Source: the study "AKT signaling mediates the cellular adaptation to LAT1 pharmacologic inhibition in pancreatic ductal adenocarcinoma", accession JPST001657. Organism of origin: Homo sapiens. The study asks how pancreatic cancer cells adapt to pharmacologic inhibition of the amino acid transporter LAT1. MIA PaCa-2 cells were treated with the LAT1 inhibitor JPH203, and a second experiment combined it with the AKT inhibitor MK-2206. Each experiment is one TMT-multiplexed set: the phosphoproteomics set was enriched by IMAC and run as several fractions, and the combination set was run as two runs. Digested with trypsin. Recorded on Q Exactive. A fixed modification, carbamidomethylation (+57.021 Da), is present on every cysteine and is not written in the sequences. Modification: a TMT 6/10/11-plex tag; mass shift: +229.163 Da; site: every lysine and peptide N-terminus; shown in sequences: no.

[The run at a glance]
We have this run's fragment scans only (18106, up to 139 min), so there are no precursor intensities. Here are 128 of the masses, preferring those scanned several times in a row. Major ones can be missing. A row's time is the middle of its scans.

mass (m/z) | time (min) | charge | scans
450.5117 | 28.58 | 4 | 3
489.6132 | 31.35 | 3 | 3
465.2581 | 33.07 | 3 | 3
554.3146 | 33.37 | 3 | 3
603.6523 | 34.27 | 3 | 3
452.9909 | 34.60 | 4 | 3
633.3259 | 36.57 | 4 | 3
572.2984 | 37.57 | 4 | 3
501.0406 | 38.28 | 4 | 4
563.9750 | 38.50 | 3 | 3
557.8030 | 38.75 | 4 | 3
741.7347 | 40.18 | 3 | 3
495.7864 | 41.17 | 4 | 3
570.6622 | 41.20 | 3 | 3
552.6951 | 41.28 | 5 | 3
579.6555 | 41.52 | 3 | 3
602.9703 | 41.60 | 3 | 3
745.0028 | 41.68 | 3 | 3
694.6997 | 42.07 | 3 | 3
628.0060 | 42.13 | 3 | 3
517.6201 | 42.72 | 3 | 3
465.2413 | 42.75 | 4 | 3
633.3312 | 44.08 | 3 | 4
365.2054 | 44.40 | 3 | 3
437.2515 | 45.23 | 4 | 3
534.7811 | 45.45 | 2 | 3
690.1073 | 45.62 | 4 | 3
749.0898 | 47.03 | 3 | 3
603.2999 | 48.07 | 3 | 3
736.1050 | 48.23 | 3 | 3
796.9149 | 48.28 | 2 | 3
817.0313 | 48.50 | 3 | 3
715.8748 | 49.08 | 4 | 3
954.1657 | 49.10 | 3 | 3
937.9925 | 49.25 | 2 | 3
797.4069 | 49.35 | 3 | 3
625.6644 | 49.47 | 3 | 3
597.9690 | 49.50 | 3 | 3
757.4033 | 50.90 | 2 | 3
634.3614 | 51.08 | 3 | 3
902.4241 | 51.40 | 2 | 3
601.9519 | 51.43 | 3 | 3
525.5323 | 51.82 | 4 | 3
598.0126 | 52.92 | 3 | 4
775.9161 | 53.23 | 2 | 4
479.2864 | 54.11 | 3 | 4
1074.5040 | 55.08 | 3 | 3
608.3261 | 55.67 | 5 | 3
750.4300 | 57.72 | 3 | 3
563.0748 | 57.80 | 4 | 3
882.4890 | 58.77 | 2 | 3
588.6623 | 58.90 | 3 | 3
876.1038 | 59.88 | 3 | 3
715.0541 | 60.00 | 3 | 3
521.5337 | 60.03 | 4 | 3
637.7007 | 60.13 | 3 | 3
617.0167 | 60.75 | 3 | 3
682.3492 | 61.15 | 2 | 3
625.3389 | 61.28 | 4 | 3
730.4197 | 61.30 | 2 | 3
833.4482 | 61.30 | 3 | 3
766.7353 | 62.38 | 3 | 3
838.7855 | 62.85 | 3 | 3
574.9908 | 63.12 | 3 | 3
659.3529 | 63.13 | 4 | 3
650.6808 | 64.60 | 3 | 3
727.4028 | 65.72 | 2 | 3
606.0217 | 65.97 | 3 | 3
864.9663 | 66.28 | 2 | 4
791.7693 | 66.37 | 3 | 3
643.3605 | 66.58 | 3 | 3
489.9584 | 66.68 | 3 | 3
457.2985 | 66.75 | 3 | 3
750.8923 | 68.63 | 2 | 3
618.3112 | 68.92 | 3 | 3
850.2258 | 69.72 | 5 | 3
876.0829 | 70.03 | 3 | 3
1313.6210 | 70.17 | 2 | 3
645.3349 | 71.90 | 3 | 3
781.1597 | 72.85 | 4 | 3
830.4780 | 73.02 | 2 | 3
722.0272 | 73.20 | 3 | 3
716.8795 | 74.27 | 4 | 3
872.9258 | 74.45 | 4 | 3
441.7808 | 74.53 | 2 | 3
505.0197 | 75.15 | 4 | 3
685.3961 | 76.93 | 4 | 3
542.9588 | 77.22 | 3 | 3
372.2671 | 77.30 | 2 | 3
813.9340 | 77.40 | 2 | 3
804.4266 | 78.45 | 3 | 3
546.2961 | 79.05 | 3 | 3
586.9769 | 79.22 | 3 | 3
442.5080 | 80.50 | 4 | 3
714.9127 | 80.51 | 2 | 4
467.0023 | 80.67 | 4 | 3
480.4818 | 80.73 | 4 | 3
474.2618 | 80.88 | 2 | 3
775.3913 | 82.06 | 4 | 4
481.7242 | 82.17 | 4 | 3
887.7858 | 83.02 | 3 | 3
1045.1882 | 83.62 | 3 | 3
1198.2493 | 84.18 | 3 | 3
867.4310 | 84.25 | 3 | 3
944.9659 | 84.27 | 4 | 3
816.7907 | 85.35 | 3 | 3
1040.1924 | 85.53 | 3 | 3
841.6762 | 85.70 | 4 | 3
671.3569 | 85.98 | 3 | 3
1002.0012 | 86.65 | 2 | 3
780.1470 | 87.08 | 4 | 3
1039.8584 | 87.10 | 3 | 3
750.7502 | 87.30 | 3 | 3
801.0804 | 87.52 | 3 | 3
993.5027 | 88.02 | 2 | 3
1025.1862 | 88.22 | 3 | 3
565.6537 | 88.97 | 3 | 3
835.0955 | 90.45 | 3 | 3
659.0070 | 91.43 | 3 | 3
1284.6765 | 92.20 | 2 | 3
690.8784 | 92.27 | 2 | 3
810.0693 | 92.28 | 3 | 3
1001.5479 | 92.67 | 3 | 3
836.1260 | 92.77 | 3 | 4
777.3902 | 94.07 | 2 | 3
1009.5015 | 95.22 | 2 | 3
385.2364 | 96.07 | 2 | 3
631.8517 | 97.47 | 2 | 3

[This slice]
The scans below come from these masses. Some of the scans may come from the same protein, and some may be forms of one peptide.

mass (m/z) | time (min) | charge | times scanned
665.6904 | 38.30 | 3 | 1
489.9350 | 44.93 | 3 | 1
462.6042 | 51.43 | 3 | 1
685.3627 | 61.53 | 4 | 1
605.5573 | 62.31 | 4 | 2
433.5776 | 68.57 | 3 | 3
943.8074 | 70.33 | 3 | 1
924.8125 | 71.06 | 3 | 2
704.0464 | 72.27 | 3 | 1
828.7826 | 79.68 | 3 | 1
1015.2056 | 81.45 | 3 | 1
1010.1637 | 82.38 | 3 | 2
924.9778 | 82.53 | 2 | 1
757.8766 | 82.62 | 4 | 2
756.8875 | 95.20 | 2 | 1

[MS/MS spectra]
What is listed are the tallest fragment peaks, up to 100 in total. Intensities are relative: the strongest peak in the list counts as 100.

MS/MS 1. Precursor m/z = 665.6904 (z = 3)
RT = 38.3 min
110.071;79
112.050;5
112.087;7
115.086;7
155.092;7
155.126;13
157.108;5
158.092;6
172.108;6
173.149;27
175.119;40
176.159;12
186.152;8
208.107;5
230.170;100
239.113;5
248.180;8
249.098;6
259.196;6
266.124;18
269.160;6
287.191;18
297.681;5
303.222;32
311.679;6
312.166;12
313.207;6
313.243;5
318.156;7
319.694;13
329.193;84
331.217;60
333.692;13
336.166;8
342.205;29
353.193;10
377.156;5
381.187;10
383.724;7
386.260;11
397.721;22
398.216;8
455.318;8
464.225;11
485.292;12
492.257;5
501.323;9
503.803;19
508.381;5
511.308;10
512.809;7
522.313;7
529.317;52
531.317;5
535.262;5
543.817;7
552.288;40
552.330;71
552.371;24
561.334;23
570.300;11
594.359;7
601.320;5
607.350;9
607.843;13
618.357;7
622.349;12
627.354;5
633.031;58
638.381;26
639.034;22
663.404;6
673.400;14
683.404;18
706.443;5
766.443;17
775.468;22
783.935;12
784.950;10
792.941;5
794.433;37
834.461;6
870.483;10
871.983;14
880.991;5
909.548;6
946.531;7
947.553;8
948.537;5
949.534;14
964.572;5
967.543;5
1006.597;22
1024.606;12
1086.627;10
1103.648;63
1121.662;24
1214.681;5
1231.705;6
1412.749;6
Possible peptides:
- TPTHQPPKPGS[+79.9663]PGR, very high
Source protein: Coiled-coil domain-containing protein 97 (CCDC97, Q96F63)
Peak annotations: 175.119 y1, 329.193 y3, 601.320 y9++, 331.217 b1, 529.317 b3, 333.692 b4++, 794.433 b5, 397.721 b5++, 673.400 b8++, 157.108 y1-H2O, 158.092 y1-NH3, 312.166 y3-NH3, 398.216 y4-H3PO4, 552.288 y6-H3PO4, 909.548 y7-H3PO4, 1006.597 y8-H3PO4, 503.803 y8-H3PO4++, 1103.648 y9-H3PO4, 552.330 y9-H3PO4++, 1231.705 y10-H3PO4, 783.935 y13-H3PO4++, 511.308 b3-H2O, 784.950 b11-H3PO4++, 303.222 a1, 501.323 a3, 766.443 a5, 633.031 p-H3PO4+++, 239.113 TH internal, 266.124 HQ internal, 318.156 PTH-H2O internal, 336.166 PTH internal, 455.318 PK internal, 464.225 PTHQ internal, 552.371 PPK internal, 706.443 PPKPG internal, 110.071 imm(H), 112.087 imm(R-NH3), 230.170 intact tag

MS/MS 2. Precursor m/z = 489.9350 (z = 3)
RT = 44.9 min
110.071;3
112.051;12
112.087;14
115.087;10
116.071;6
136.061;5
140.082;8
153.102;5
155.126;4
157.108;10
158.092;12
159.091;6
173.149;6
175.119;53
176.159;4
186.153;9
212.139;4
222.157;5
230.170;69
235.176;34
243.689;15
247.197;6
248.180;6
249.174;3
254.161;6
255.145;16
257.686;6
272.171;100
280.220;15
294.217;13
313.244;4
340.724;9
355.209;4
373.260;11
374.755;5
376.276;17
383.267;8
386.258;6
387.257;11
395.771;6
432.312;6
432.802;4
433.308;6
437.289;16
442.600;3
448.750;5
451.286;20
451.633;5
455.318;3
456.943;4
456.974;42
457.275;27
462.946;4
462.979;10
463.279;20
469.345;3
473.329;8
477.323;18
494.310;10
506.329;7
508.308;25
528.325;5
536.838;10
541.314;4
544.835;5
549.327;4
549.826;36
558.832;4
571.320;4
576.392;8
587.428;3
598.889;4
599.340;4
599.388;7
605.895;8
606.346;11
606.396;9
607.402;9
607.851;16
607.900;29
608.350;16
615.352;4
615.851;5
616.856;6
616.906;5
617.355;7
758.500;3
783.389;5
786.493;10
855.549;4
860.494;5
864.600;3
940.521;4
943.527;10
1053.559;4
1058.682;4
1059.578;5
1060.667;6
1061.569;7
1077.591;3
Possible peptides:
- KWQNT[+79.9663]PR, very high
Source protein: Nucleoporin p58/p45 (NUP58, Q9BVL2)
Peak annotations: 175.119 y1, 272.171 y2, 587.428 b1, 294.217 b1++, 387.257 b2++, 451.286 b3++, 508.308 b4++, 157.108 y1-H2O, 158.092 y1-NH3, 254.161 y2-H2O, 255.145 y2-NH3, 355.209 y3-H3PO4, 783.389 y6-H3PO4, 549.826 b5-H3PO4++, 457.275 p-H3PO4+++, 112.087 imm(R-NH3), 159.091 imm(W), 230.170 intact tag

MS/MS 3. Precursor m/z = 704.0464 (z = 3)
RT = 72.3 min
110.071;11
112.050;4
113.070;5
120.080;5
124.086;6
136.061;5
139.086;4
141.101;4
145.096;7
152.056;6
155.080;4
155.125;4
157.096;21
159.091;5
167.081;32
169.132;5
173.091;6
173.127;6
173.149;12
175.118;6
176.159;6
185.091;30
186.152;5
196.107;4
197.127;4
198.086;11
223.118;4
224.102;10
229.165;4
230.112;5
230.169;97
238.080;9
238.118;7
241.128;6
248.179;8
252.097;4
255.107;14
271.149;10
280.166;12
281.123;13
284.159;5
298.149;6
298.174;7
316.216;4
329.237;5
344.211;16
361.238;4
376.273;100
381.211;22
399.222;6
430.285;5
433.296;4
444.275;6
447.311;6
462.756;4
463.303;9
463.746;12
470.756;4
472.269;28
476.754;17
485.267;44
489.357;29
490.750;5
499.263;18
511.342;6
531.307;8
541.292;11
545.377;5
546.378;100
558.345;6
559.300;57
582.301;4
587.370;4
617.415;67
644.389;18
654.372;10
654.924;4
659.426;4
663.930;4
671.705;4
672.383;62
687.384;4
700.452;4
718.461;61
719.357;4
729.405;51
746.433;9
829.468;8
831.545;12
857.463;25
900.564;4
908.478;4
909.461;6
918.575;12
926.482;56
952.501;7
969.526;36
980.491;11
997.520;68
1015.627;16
Possible peptides:
- NQSLGQS[+79.9663]APSLTAGLK, very high
Source protein: Microtubule-associated serine/threonine-protein kinase 2 (MAST2, Q6P0Q8)
Peak annotations: 376.273 y1, 489.357 y2, 546.378 y3, 617.415 y4, 718.461 y5, 831.545 y6, 918.575 y7, 1015.627 y8, 344.211 b1, 472.269 b2, 559.300 b3, 672.383 b4, 729.405 b5, 857.463 b6, 700.452 y5-H2O, 900.564 y7-H2O, 541.292 b3-H2O, 654.372 b4-H2O, 926.482 b7-H3PO4, 997.520 b8-H3PO4, 316.216 a1, 444.275 a2, 531.307 a3, 644.389 a4, 829.468 a6, 145.096 TA-CO internal, 155.080 TA-H2O internal, 157.096 PS-CO internal, 167.081 PS-H2O internal, 173.091 TA internal, 185.091 PS internal, 230.112 TAG internal, 280.166 PSL-H2O internal, 298.174 PSL internal, 399.222 PSLT internal, 230.169 intact tag

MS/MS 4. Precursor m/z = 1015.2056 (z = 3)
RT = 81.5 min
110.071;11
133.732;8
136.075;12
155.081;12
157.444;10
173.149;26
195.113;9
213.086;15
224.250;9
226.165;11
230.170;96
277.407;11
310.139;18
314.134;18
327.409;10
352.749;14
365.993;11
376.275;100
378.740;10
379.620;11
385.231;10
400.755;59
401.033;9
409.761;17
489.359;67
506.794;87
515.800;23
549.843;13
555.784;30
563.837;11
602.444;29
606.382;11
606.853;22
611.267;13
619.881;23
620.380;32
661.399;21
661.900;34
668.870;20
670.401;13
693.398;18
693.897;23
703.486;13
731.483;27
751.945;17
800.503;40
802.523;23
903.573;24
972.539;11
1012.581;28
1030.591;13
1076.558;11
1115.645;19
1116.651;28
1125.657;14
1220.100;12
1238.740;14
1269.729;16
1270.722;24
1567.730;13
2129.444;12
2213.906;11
Possible peptides:
- GSKS[+79.9663]PDLLM[+15.9949]YQGPPDTAEIIK, high
Source protein: Alpha-ketoglutarate dehydrogenase component 4 (KGD4, P82909)
Peak annotations: 376.275 y1, 489.359 y2, 602.444 y3, 802.523 y5, 903.573 y6, 1115.645 y8, 606.853 y9++, 1269.729 y10, 731.483 b3, 555.784 b6++, 668.870 b8++, 800.503 b4-H3PO4, 400.755 b4-H3PO4++, 1012.581 b6-H3PO4, 506.794 b6-H3PO4++, 1125.657 b7-H3PO4, 1238.740 b8-H3PO4, 619.881 b8-H3PO4++, 693.398 b9-H3PO4++, 703.486 a3, 155.081 GP internal, 195.113 PP internal, 213.086 PD internal, 310.139 PPD internal, 314.134 PDT internal, 611.267 PPDTAE internal, 136.075 imm(Y), 230.170 intact tag, 620.380 b8-H3PO4++ 13C, 693.897 b9-H3PO4++ 13C, 1270.722 y10 13C

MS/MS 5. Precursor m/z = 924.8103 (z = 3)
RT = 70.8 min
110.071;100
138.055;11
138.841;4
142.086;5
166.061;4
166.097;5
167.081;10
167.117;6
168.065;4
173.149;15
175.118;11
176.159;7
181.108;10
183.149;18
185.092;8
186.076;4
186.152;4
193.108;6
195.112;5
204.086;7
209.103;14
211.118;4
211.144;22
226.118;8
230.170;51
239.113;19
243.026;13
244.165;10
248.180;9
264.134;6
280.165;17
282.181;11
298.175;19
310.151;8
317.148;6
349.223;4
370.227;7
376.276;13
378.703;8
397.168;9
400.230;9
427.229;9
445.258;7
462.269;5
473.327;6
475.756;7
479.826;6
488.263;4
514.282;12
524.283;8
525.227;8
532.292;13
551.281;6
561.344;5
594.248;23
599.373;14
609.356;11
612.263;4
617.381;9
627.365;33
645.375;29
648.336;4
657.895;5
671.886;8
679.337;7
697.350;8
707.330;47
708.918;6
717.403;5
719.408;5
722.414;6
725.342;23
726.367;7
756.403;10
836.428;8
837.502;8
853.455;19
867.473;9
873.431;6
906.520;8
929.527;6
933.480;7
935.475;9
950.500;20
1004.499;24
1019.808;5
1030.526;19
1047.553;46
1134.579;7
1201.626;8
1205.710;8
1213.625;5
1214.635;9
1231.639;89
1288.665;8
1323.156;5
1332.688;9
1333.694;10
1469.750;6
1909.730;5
Possible peptides:
- S[+79.9663]AGSIPLSPLAHTPSPPPPTASPQR, very high
Source protein: Microtubule-associated serine/threonine-protein kinase 2 (MAST2, Q6P0Q8)
Peak annotations: 175.118 y1, 400.230 y3, 756.403 y7, 378.703 y7++, 853.455 y8, 427.229 y8++, 950.500 y9, 475.756 y9++, 1047.553 y10, 524.283 y10++, 1134.579 y11, 1231.639 y12, 1332.688 y13, 1469.750 y14, 397.168 b1, 525.227 b3, 612.263 b4, 725.342 b5, 935.475 b7, 836.428 y8-NH3, 933.480 y9-NH3, 1030.526 y10-NH3, 1213.625 y12-H2O, 726.367 y14-H2O++, 370.227 b2-H3PO4, 514.282 b4-H3PO4, 594.248 b4-H2O, 627.365 b5-H3PO4, 707.330 b5-H2O, 837.502 b7-H3PO4, 1004.499 b8-H2O, 1214.635 b10-H2O, 1205.710 b11-H3PO4, 671.886 b12-H3PO4++, 722.414 b13-H3PO4++, 697.350 a5, 167.081 SP-H2O internal, 167.117 PP-CO internal, 181.108 AH-CO internal, 183.149 IP-CO internal, 185.092 SP internal, 195.112 PP internal, 209.103 AH internal, 211.118 HT-CO internal, 211.144 IP internal, 226.118 PQ internal, 239.113 HT internal, 280.165 SIP-H2O internal, 282.181 PLA internal, 298.175 SIP internal, 310.151 AHT internal, 551.281 PPPTAS internal, 110.071 imm(H), 230.170 intact tag, 1333.694 y13 13C

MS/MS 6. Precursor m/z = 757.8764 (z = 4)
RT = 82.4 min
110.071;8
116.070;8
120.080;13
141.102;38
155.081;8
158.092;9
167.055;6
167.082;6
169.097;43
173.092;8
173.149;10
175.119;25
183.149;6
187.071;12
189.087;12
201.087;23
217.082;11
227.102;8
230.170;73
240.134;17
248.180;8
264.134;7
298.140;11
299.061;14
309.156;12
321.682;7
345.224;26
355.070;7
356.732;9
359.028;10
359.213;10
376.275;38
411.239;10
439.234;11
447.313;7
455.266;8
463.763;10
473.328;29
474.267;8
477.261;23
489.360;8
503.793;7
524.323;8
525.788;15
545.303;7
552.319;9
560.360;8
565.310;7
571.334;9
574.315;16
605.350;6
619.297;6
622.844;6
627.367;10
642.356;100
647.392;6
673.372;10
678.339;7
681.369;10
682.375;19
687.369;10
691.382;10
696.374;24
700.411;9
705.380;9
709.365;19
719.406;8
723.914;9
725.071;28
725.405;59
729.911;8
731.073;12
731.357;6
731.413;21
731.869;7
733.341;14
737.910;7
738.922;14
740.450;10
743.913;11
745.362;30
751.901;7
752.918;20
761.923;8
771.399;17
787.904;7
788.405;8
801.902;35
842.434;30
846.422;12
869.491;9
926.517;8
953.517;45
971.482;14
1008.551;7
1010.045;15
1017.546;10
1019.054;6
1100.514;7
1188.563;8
Possible peptides:
- WQRPSS[+79.9663]PPPFLPAASEEAEPAEGLR, moderate
- WQRPS[+79.9663]SPPPFLPAASEEAEPAEGLR, very low
Same sequence; the site is what is uncertain.
Source protein: Taperin (TPRN, Q4KMQ1)
Peak annotations, assuming the first: 175.119 y1, 345.224 y3, 474.267 y4, 545.303 y5, 642.356 y6, 321.682 y6++, 771.399 y7, 842.434 y8, 971.482 y9, 1100.514 y10, 700.411 b3, 745.362 b10++, 801.902 b11++, 158.092 y1-NH3, 953.517 b6-H3PO4, 477.261 b6-H3PO4++, 525.788 b7-H3PO4++, 574.315 b8-H3PO4++, 622.844 b9-H3PO4++, 696.374 b10-H3PO4++, 752.918 b11-H3PO4++, 240.134 PAA internal, 298.140 AEP internal, 439.234 PPPF internal, 455.266 PPFL internal, 552.319 PPPFL internal, 120.080 imm(F), 230.170 intact tag

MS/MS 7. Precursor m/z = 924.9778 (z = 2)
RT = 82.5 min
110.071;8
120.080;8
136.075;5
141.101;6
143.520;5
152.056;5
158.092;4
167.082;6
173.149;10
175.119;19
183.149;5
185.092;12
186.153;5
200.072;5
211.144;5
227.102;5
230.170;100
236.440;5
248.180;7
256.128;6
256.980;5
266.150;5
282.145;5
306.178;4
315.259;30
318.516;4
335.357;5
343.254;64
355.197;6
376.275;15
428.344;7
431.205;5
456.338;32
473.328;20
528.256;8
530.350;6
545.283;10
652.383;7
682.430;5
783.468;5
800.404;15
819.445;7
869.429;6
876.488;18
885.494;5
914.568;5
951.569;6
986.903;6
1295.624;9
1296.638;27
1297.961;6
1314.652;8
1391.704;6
Possible peptides:
- LLPETVS[+79.9663]PSAPSWR, very high
Source protein: Chromobox protein homolog 6 (CBX6, O95503)
Peak annotations: 175.119 y1, 545.283 y4, 800.404 y7, 343.254 b1, 456.338 b2, 682.430 b4, 158.092 y1-NH3, 431.205 y3-NH3, 528.256 y4-NH3, 869.429 y8-H3PO4, 1295.624 y12-H3PO4, 951.569 b7-H3PO4, 315.259 a1, 428.344 a2, 256.128 PSA internal, 230.170 intact tag

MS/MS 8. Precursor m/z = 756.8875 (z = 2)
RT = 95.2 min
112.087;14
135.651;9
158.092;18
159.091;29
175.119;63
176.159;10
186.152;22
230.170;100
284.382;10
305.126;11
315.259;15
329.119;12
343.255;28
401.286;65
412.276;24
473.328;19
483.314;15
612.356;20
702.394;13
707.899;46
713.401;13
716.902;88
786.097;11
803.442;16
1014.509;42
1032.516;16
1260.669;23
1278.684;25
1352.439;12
Possible peptides:
- LS[+79.9663]AETWDLLR, very high
Source protein: G-protein-signaling modulator 1 (GPSM1, Q86YR5)
Peak annotations: 175.119 y1, 401.286 y3, 702.394 y5, 803.442 y6, 343.255 b1, 158.092 y1-NH3, 412.276 b2-H3PO4, 483.314 b3-H3PO4, 612.356 b4-H3PO4, 713.401 b5-H3PO4, 1014.509 b7-H3PO4, 315.259 a1, 707.899 p-H3PO4++, 112.087 imm(R-NH3), 159.091 imm(W), 230.170 intact tag

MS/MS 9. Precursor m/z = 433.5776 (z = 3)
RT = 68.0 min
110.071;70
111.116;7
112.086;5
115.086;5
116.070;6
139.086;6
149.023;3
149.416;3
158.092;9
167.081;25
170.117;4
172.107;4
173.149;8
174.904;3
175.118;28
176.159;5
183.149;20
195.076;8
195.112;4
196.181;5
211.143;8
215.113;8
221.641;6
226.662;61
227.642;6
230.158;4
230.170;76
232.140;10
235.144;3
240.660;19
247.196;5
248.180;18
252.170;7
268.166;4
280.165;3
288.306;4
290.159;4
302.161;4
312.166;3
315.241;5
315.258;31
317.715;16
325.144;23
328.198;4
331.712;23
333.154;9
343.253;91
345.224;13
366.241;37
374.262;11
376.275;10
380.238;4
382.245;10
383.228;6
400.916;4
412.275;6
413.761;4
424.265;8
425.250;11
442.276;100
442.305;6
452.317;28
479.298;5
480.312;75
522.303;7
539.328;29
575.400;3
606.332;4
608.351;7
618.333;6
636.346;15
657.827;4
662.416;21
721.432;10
Possible peptides:
- LHLS[+79.9663]PPLGR, very high
Source protein: Microtubule-associated serine/threonine-protein kinase 2 (MAST2, Q6P0Q8)
Peak annotations: 175.118 y1, 232.140 y2, 345.224 y3, 442.276 y4, 221.641 y4++, 539.328 y5, 343.253 b1, 480.312 b2, 240.660 b2++, 158.092 y1-NH3, 215.113 y2-NH3, 328.198 y3-NH3, 424.265 y4-H2O, 425.250 y4-NH3, 522.303 y5-NH3, 608.351 y6-H3PO4, 721.432 y7-H3PO4, 662.416 b4-H3PO4, 331.712 b4-H3PO4++, 380.238 b5-H3PO4++, 315.258 a1, 452.317 a2, 400.916 p-H3PO4+++, 183.149 PL-CO internal, 195.112 PP internal, 211.143 PL internal, 268.166 PLG internal, 110.071 imm(H), 112.086 imm(R-NH3), 230.170 intact tag

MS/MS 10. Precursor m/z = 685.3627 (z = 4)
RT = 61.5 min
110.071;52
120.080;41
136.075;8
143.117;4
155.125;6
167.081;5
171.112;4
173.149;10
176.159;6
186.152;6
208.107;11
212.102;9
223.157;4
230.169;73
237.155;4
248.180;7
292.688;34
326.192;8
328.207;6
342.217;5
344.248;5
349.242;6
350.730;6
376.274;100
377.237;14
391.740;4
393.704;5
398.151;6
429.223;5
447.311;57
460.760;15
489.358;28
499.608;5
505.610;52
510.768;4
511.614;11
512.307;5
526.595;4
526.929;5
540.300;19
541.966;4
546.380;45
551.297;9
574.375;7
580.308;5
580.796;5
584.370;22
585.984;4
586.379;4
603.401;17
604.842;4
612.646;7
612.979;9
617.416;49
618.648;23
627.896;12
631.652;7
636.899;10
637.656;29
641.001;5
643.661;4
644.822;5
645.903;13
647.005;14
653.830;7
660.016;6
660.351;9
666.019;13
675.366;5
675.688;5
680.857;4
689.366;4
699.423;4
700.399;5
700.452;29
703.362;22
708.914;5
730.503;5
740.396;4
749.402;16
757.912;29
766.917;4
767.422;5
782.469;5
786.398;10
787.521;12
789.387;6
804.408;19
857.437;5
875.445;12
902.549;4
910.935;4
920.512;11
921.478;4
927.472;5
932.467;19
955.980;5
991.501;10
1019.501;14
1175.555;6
Possible peptides:
- RSLS[+79.9663]EEKEDHSDGLAGLK, high
- RS[+79.9663]LSEEKEDHSDGLAGLK, very low
Same sequence; the site is what is uncertain.
Source protein: Microtubule-associated serine/threonine-protein kinase 2 (MAST2, Q6P0Q8)
Peak annotations, assuming the first: 376.274 y1, 489.358 y2, 546.380 y3, 617.416 y4, 730.503 y5, 787.521 y6, 902.549 y7, 237.155 b2++, 328.207 b4-H3PO4++, 700.399 b8-H3PO4++, 757.912 b9-H3PO4++, 927.472 b12-H3PO4++, 955.980 b13-H3PO4++, 680.857 p-H2O++++, 110.071 imm(H), 230.169 intact tag

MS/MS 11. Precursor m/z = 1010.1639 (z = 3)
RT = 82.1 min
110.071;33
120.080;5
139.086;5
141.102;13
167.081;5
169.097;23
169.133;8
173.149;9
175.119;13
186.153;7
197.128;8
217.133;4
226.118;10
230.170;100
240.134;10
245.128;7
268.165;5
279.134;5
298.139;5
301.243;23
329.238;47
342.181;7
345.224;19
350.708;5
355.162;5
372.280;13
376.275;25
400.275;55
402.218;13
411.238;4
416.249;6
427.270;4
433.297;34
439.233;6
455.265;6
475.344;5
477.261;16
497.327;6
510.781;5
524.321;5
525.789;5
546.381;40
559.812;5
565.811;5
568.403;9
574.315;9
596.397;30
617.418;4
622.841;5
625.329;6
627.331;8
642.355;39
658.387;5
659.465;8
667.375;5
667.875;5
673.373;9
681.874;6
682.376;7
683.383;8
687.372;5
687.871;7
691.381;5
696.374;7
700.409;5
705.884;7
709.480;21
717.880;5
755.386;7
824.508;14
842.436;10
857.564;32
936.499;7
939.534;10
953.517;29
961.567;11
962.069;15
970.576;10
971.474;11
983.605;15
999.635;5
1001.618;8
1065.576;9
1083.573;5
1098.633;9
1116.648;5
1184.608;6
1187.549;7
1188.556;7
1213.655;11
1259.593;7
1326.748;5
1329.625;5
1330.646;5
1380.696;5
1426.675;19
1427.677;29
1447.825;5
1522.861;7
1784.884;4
Possible peptides:
- WQRPSS[+79.9663]PPPFLPAASEEAEPAEGLR, high
- WQRPS[+79.9663]SPPPFLPAASEEAEPAEGLR, very low
Same sequence; the site is what is uncertain.
Source protein: Taperin (TPRN, Q4KMQ1)
Peak annotations, assuming the first: 175.119 y1, 345.224 y3, 642.355 y6, 842.436 y8, 971.474 y9, 1187.549 y11, 1329.625 y13, 1426.675 y14, 416.249 b1, 700.409 b3, 350.708 b3++, 1427.677 b24++, 625.329 y6-NH3, 683.383 b3-NH3, 953.517 b6-H3PO4, 477.261 b6-H3PO4++, 525.789 b7-H3PO4++, 574.315 b8-H3PO4++, 622.841 b9-H3PO4++, 696.374 b10-H3PO4++, 240.134 PAA internal, 298.139 AEP internal, 342.181 PPF internal, 355.162 PAEG internal, 439.233 PPPF internal, 455.265 PPFL internal, 120.080 imm(F), 230.170 intact tag, 1188.556 y11 13C

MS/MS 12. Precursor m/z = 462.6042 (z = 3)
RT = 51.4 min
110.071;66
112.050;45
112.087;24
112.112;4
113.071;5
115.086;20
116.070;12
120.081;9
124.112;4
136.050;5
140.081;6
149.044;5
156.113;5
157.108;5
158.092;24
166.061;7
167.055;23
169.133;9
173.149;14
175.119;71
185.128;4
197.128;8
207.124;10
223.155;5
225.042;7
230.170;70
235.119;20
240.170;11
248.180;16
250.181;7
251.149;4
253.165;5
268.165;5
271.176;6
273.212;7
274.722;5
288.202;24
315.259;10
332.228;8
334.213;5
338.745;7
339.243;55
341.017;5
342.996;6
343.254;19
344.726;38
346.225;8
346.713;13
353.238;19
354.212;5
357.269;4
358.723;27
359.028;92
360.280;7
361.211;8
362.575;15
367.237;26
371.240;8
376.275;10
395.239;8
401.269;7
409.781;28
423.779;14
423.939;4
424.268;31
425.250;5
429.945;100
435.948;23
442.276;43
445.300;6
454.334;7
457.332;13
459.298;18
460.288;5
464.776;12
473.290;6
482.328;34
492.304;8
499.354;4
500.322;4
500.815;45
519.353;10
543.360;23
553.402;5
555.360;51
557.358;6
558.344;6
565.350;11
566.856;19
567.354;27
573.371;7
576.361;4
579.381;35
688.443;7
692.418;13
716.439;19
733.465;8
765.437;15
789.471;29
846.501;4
Possible peptides:
- IRPHIAT[+79.9663]LR, very high
Source protein: Pumilio homolog 1 (PUM1, Q14671)
Peak annotations: 175.119 y1, 288.202 y2, 343.254 b1, 499.354 b2, 250.181 b2++, 733.465 b4, 367.237 b4++, 423.779 b5++, 459.298 b6++, 157.108 y1-H2O, 158.092 y1-NH3, 271.176 y2-NH3, 371.240 y3-H3PO4, 442.276 y4-H3PO4, 555.360 y5-H3PO4, 692.418 y6-H3PO4, 346.713 y6-H3PO4++, 789.471 y7-H3PO4, 395.239 y7-H3PO4++, 473.290 y8-H3PO4++, 482.328 b2-NH3, 579.381 b3-NH3, 716.439 b4-NH3, 358.723 b4-NH3++, 500.815 b7-H3PO4++, 557.358 b8-H3PO4++, 315.259 a1, 429.945 p-H3PO4+++, 185.128 IA internal, 207.124 PH-CO internal, 223.155 HI-CO internal, 235.119 PH internal, 251.149 HI internal, 110.071 imm(H), 112.087 imm(R-NH3), 230.170 intact tag

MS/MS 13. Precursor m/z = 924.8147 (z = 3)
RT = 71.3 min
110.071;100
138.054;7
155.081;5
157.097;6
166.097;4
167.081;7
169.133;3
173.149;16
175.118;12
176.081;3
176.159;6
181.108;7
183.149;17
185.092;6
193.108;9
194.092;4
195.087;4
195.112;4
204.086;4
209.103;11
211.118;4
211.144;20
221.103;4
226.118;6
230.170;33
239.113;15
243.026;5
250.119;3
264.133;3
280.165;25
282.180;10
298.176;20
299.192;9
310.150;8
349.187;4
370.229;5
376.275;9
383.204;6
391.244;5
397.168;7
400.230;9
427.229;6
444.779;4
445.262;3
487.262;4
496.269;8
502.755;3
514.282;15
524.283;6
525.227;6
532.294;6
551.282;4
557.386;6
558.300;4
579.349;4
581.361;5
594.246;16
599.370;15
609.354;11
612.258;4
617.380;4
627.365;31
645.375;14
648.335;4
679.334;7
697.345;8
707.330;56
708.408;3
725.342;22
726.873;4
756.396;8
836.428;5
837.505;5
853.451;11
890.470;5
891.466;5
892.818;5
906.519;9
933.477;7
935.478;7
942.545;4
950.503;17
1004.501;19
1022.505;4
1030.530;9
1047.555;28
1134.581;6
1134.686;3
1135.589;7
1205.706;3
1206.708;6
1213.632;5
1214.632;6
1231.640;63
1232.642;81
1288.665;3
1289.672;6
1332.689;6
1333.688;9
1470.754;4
Same precursor as scan 5. Shared peaks include scan 5's y8, y8++, y9, y10, y10++, y11, y12 and y13.
Possible peptides:
- S[+79.9663]AGSIPLSPLAHTPSPPPPTASPQR, very high
Source protein: Microtubule-associated serine/threonine-protein kinase 2 (MAST2, Q6P0Q8)
Peak annotations: 175.118 y1, 400.230 y3, 487.262 y4, 558.300 y5, 756.396 y7, 853.451 y8, 427.229 y8++, 950.503 y9, 1047.555 y10, 524.283 y10++, 1134.581 y11, 1231.640 y12, 1332.689 y13, 397.168 b1, 525.227 b3, 612.258 b4, 725.342 b5, 935.478 b7, 1022.505 b8, 1232.642 b10, 383.204 y3-NH3, 836.428 y8-NH3, 933.477 y9-NH3, 1030.530 y10-NH3, 1213.632 y12-H2O, 370.229 b2-H3PO4, 514.282 b4-H3PO4, 594.246 b4-H2O, 627.365 b5-H3PO4, 707.330 b5-H2O, 837.505 b7-H3PO4, 1004.501 b8-H2O, 1214.632 b10-H2O, 1205.706 b11-H3PO4, 697.345 a5, 157.097 SP-CO internal, 167.081 SP-H2O internal, 181.108 AH-CO internal, 183.149 IP-CO internal, 185.092 SP internal, 195.112 PP internal, 209.103 AH internal, 211.118 HT-CO internal, 211.144 IP internal, 221.103 HT-H2O internal, 226.118 PQ internal, 239.113 HT internal, 280.165 SIP-H2O internal, 282.180 PLA internal, 298.176 SIP internal, 310.150 AHT internal, 551.282 PPPTAS internal, 579.349 PLSPLA internal, 110.071 imm(H), 230.170 intact tag, 1135.589 y11 13C, 1333.688 y13 13C

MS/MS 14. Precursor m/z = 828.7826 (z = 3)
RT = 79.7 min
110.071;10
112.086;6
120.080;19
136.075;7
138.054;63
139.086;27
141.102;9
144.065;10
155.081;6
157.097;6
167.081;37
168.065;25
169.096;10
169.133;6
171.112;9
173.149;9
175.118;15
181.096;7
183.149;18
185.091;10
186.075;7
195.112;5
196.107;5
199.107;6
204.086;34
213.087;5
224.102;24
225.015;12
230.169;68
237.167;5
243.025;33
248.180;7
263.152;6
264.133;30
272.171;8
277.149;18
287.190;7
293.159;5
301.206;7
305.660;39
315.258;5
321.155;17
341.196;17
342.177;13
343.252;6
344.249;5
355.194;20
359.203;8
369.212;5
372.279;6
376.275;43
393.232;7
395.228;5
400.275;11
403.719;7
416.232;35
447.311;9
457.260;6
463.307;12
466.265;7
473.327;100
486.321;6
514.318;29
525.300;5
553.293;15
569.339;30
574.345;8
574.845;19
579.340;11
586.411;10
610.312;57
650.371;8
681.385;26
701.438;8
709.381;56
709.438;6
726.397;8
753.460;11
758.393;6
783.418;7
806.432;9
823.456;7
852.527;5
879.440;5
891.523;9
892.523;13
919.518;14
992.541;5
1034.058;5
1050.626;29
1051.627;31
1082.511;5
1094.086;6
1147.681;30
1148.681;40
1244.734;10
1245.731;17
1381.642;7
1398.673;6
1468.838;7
Possible peptides:
- ADHGVPLPGS[+79.9663]PPPTVALPLPSR, very high
Source protein: Ubiquitin carboxyl-terminal hydrolase 21 (USP21, Q9UK80)
Peak annotations: 175.118 y1, 359.203 y3, 569.339 y5, 753.460 y7, 852.527 y8, 1050.626 y10, 1147.681 y11, 574.345 y11++, 1244.734 y12, 301.206 b1, 416.232 b2, 553.293 b3, 277.149 b3++, 610.312 b4, 305.660 b4++, 709.381 b5, 355.194 b5++, 806.432 b6, 403.719 b6++, 919.518 b7, 341.196 y3-H2O, 342.177 y3-NH3, 525.300 a3, 681.385 a5, 891.523 a7, 369.212 PTVA internal, 395.228 PPTV internal, 466.265 PPTVA internal, 110.071 imm(H), 112.086 imm(R-NH3), 230.169 intact tag, 1051.627 y10 13C, 1148.681 y11 13C

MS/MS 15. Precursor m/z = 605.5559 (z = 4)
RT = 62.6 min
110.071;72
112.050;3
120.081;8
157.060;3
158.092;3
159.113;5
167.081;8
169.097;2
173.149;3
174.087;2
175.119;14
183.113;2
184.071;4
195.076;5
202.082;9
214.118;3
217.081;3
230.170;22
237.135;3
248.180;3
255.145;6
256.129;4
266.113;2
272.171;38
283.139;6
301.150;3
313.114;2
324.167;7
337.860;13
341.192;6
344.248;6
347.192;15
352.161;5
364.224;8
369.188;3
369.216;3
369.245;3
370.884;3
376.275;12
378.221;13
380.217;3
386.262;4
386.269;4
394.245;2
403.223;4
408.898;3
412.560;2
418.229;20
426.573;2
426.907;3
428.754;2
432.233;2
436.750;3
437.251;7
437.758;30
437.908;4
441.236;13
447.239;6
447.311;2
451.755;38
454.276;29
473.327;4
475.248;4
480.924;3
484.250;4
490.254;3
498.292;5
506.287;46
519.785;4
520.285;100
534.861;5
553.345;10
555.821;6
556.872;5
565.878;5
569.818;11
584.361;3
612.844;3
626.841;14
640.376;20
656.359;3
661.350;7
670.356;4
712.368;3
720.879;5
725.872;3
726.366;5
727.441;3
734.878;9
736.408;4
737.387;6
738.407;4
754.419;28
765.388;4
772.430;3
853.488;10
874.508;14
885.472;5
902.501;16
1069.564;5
Possible peptides:
- RPGQSFHVNSEVNSVLS[+79.9663]PR, very high
Source protein: Pumilio homolog 1 (PUM1, Q14671)
Peak annotations: 175.119 y1, 272.171 y2, 386.269 b1, 378.221 b5++, 902.501 b6, 451.755 b6++, 520.285 b7++, 347.192 b7+++, 569.818 b8++, 380.217 b8+++, 626.841 b9++, 418.229 b9+++, 670.356 b10++, 447.239 b10+++, 734.878 b11++, 490.254 b11+++, 158.092 y1-NH3, 255.145 y2-NH3, 341.192 y3-H3PO4, 454.276 y4-H3PO4, 553.345 y5-H3PO4, 640.376 y6-H3PO4, 754.419 y7-H3PO4, 853.488 y8-H3PO4, 1069.564 y10-H3PO4, 738.407 b5-NH3, 369.216 b5-H2O++, 885.472 b6-NH3, 661.350 b10-H2O++, 725.872 b11-H2O++, 726.366 b11-NH3++, 874.508 a6, 174.087 NS-CO internal, 184.071 NS-H2O internal, 202.082 NS internal, 214.118 VN internal, 217.081 SE internal, 237.135 HV internal, 283.139 PGQ internal, 301.150 VNS internal, 110.071 imm(H), 120.081 imm(F), 230.170 intact tag

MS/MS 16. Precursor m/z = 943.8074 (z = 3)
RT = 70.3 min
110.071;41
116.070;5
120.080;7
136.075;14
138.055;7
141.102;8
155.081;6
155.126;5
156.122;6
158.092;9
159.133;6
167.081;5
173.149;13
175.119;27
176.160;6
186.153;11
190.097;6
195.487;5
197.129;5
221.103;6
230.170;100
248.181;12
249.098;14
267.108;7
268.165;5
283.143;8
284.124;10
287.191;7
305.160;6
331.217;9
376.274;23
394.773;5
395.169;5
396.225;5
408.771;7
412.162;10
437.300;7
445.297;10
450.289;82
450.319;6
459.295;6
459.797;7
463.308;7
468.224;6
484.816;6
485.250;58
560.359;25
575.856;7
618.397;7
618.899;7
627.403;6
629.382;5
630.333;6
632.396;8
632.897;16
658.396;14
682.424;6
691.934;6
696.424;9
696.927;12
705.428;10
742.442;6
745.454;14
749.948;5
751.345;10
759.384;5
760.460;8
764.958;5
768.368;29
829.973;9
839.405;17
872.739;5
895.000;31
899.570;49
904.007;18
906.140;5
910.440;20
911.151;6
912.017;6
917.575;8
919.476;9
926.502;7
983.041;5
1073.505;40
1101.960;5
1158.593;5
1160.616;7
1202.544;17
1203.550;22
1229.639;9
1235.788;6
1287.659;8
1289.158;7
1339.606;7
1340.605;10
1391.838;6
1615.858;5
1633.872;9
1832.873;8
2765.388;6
Possible peptides:
- TQKT[+79.9663]PPGLQHEYAAPADYFR with an M+1 precursor, very high
Source protein: Nucleoporin p58/p45 (NUP58, Q9BVL2)
Peak annotations: 175.119 y1, 485.250 y3, 768.368 y6, 839.405 y7, 910.440 y8, 1073.505 y9, 1202.544 y10, 1339.606 y11, 331.217 b1, 408.771 b3++, 158.092 y1-NH3, 305.160 y2-NH3, 468.224 y3-NH3, 751.345 y6-NH3, 899.570 b4-H3PO4, 450.289 b4-H3PO4++, 575.856 b7-H3PO4++, 632.396 b8-H3PO4++, 1391.838 b9-H3PO4, 696.424 b9-H3PO4++, 764.958 b10-H3PO4++, 268.165 PGL internal, 284.124 PAD internal, 395.169 QHE internal, 396.225 PGLQ internal, 630.333 PPGLQH internal, 110.071 imm(H), 120.080 imm(F), 136.075 imm(Y), 230.170 intact tag, 632.897 b8-H3PO4++ 13C, 696.927 b9-H3PO4++ 13C, 1203.550 y10 13C, 1340.605 y11 13C

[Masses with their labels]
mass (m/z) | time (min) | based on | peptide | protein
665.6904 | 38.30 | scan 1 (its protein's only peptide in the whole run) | TPTHQPPKPGS[+79.9663]PGR | CCDC97 (rests on one peptide)
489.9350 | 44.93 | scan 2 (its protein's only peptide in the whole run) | KWQNT[+79.9663]PR | NUP58 (rests on one peptide)
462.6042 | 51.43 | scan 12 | IRPHIAT[+79.9663]LR | PUM1
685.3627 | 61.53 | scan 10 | RSLS[+79.9663]EEKEDHSDGLAGLK (site uncertain) | MAST2
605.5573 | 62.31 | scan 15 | RPGQSFHVNSEVNSVLS[+79.9663]PR | PUM1
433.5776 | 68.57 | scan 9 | LHLS[+79.9663]PPLGR | MAST2
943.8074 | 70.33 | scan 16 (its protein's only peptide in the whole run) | TQKT[+79.9663]PPGLQHEYAAPADYFR with an M+1 precursor | NUP58 (rests on one peptide)
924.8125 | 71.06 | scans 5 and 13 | S[+79.9663]AGSIPLSPLAHTPSPPPPTASPQR | MAST2
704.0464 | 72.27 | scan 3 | NQSLGQS[+79.9663]APSLTAGLK | MAST2
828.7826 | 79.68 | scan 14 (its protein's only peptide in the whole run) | ADHGVPLPGS[+79.9663]PPPTVALPLPSR | USP21 (rests on one peptide)
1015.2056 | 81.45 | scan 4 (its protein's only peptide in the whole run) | GSKS[+79.9663]PDLLM[+15.9949]YQGPPDTAEIIK | KGD4 (rests on one peptide)
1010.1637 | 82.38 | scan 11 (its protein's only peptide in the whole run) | WQRPSS[+79.9663]PPPFLPAASEEAEPAEGLR (site uncertain) | TPRN (rests on one peptide)
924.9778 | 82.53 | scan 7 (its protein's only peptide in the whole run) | LLPETVS[+79.9663]PSAPSWR | CBX6 (rests on one peptide)
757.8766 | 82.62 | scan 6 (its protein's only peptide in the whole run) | WQRPSS[+79.9663]PPPFLPAASEEAEPAEGLR (site uncertain) | TPRN (rests on one peptide)
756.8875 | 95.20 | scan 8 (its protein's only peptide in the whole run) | LS[+79.9663]AETWDLLR | GPSM1 (rests on one peptide)

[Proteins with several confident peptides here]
- Scans 2 and 16: 2 peptides of Nucleoporin p58/p45 (NUP58, Q9BVL2). These scans cover residues 328-347 and 441-447 of its 599 residues.
- Scans 3, 5, 9, 10 and 13: 4 peptides of Microtubule-associated serine/threonine-protein kinase 2 (MAST2, Q6P0Q8). These scans cover residues 142-157, 873-890, 1337-1361 and 1378-1386 of its 1798 residues.
- Scans 12 and 15: 2 peptides of Pumilio homolog 1 (PUM1, Q14671). These scans cover residues 193-211 and 1144-1152 of its 1186 residues.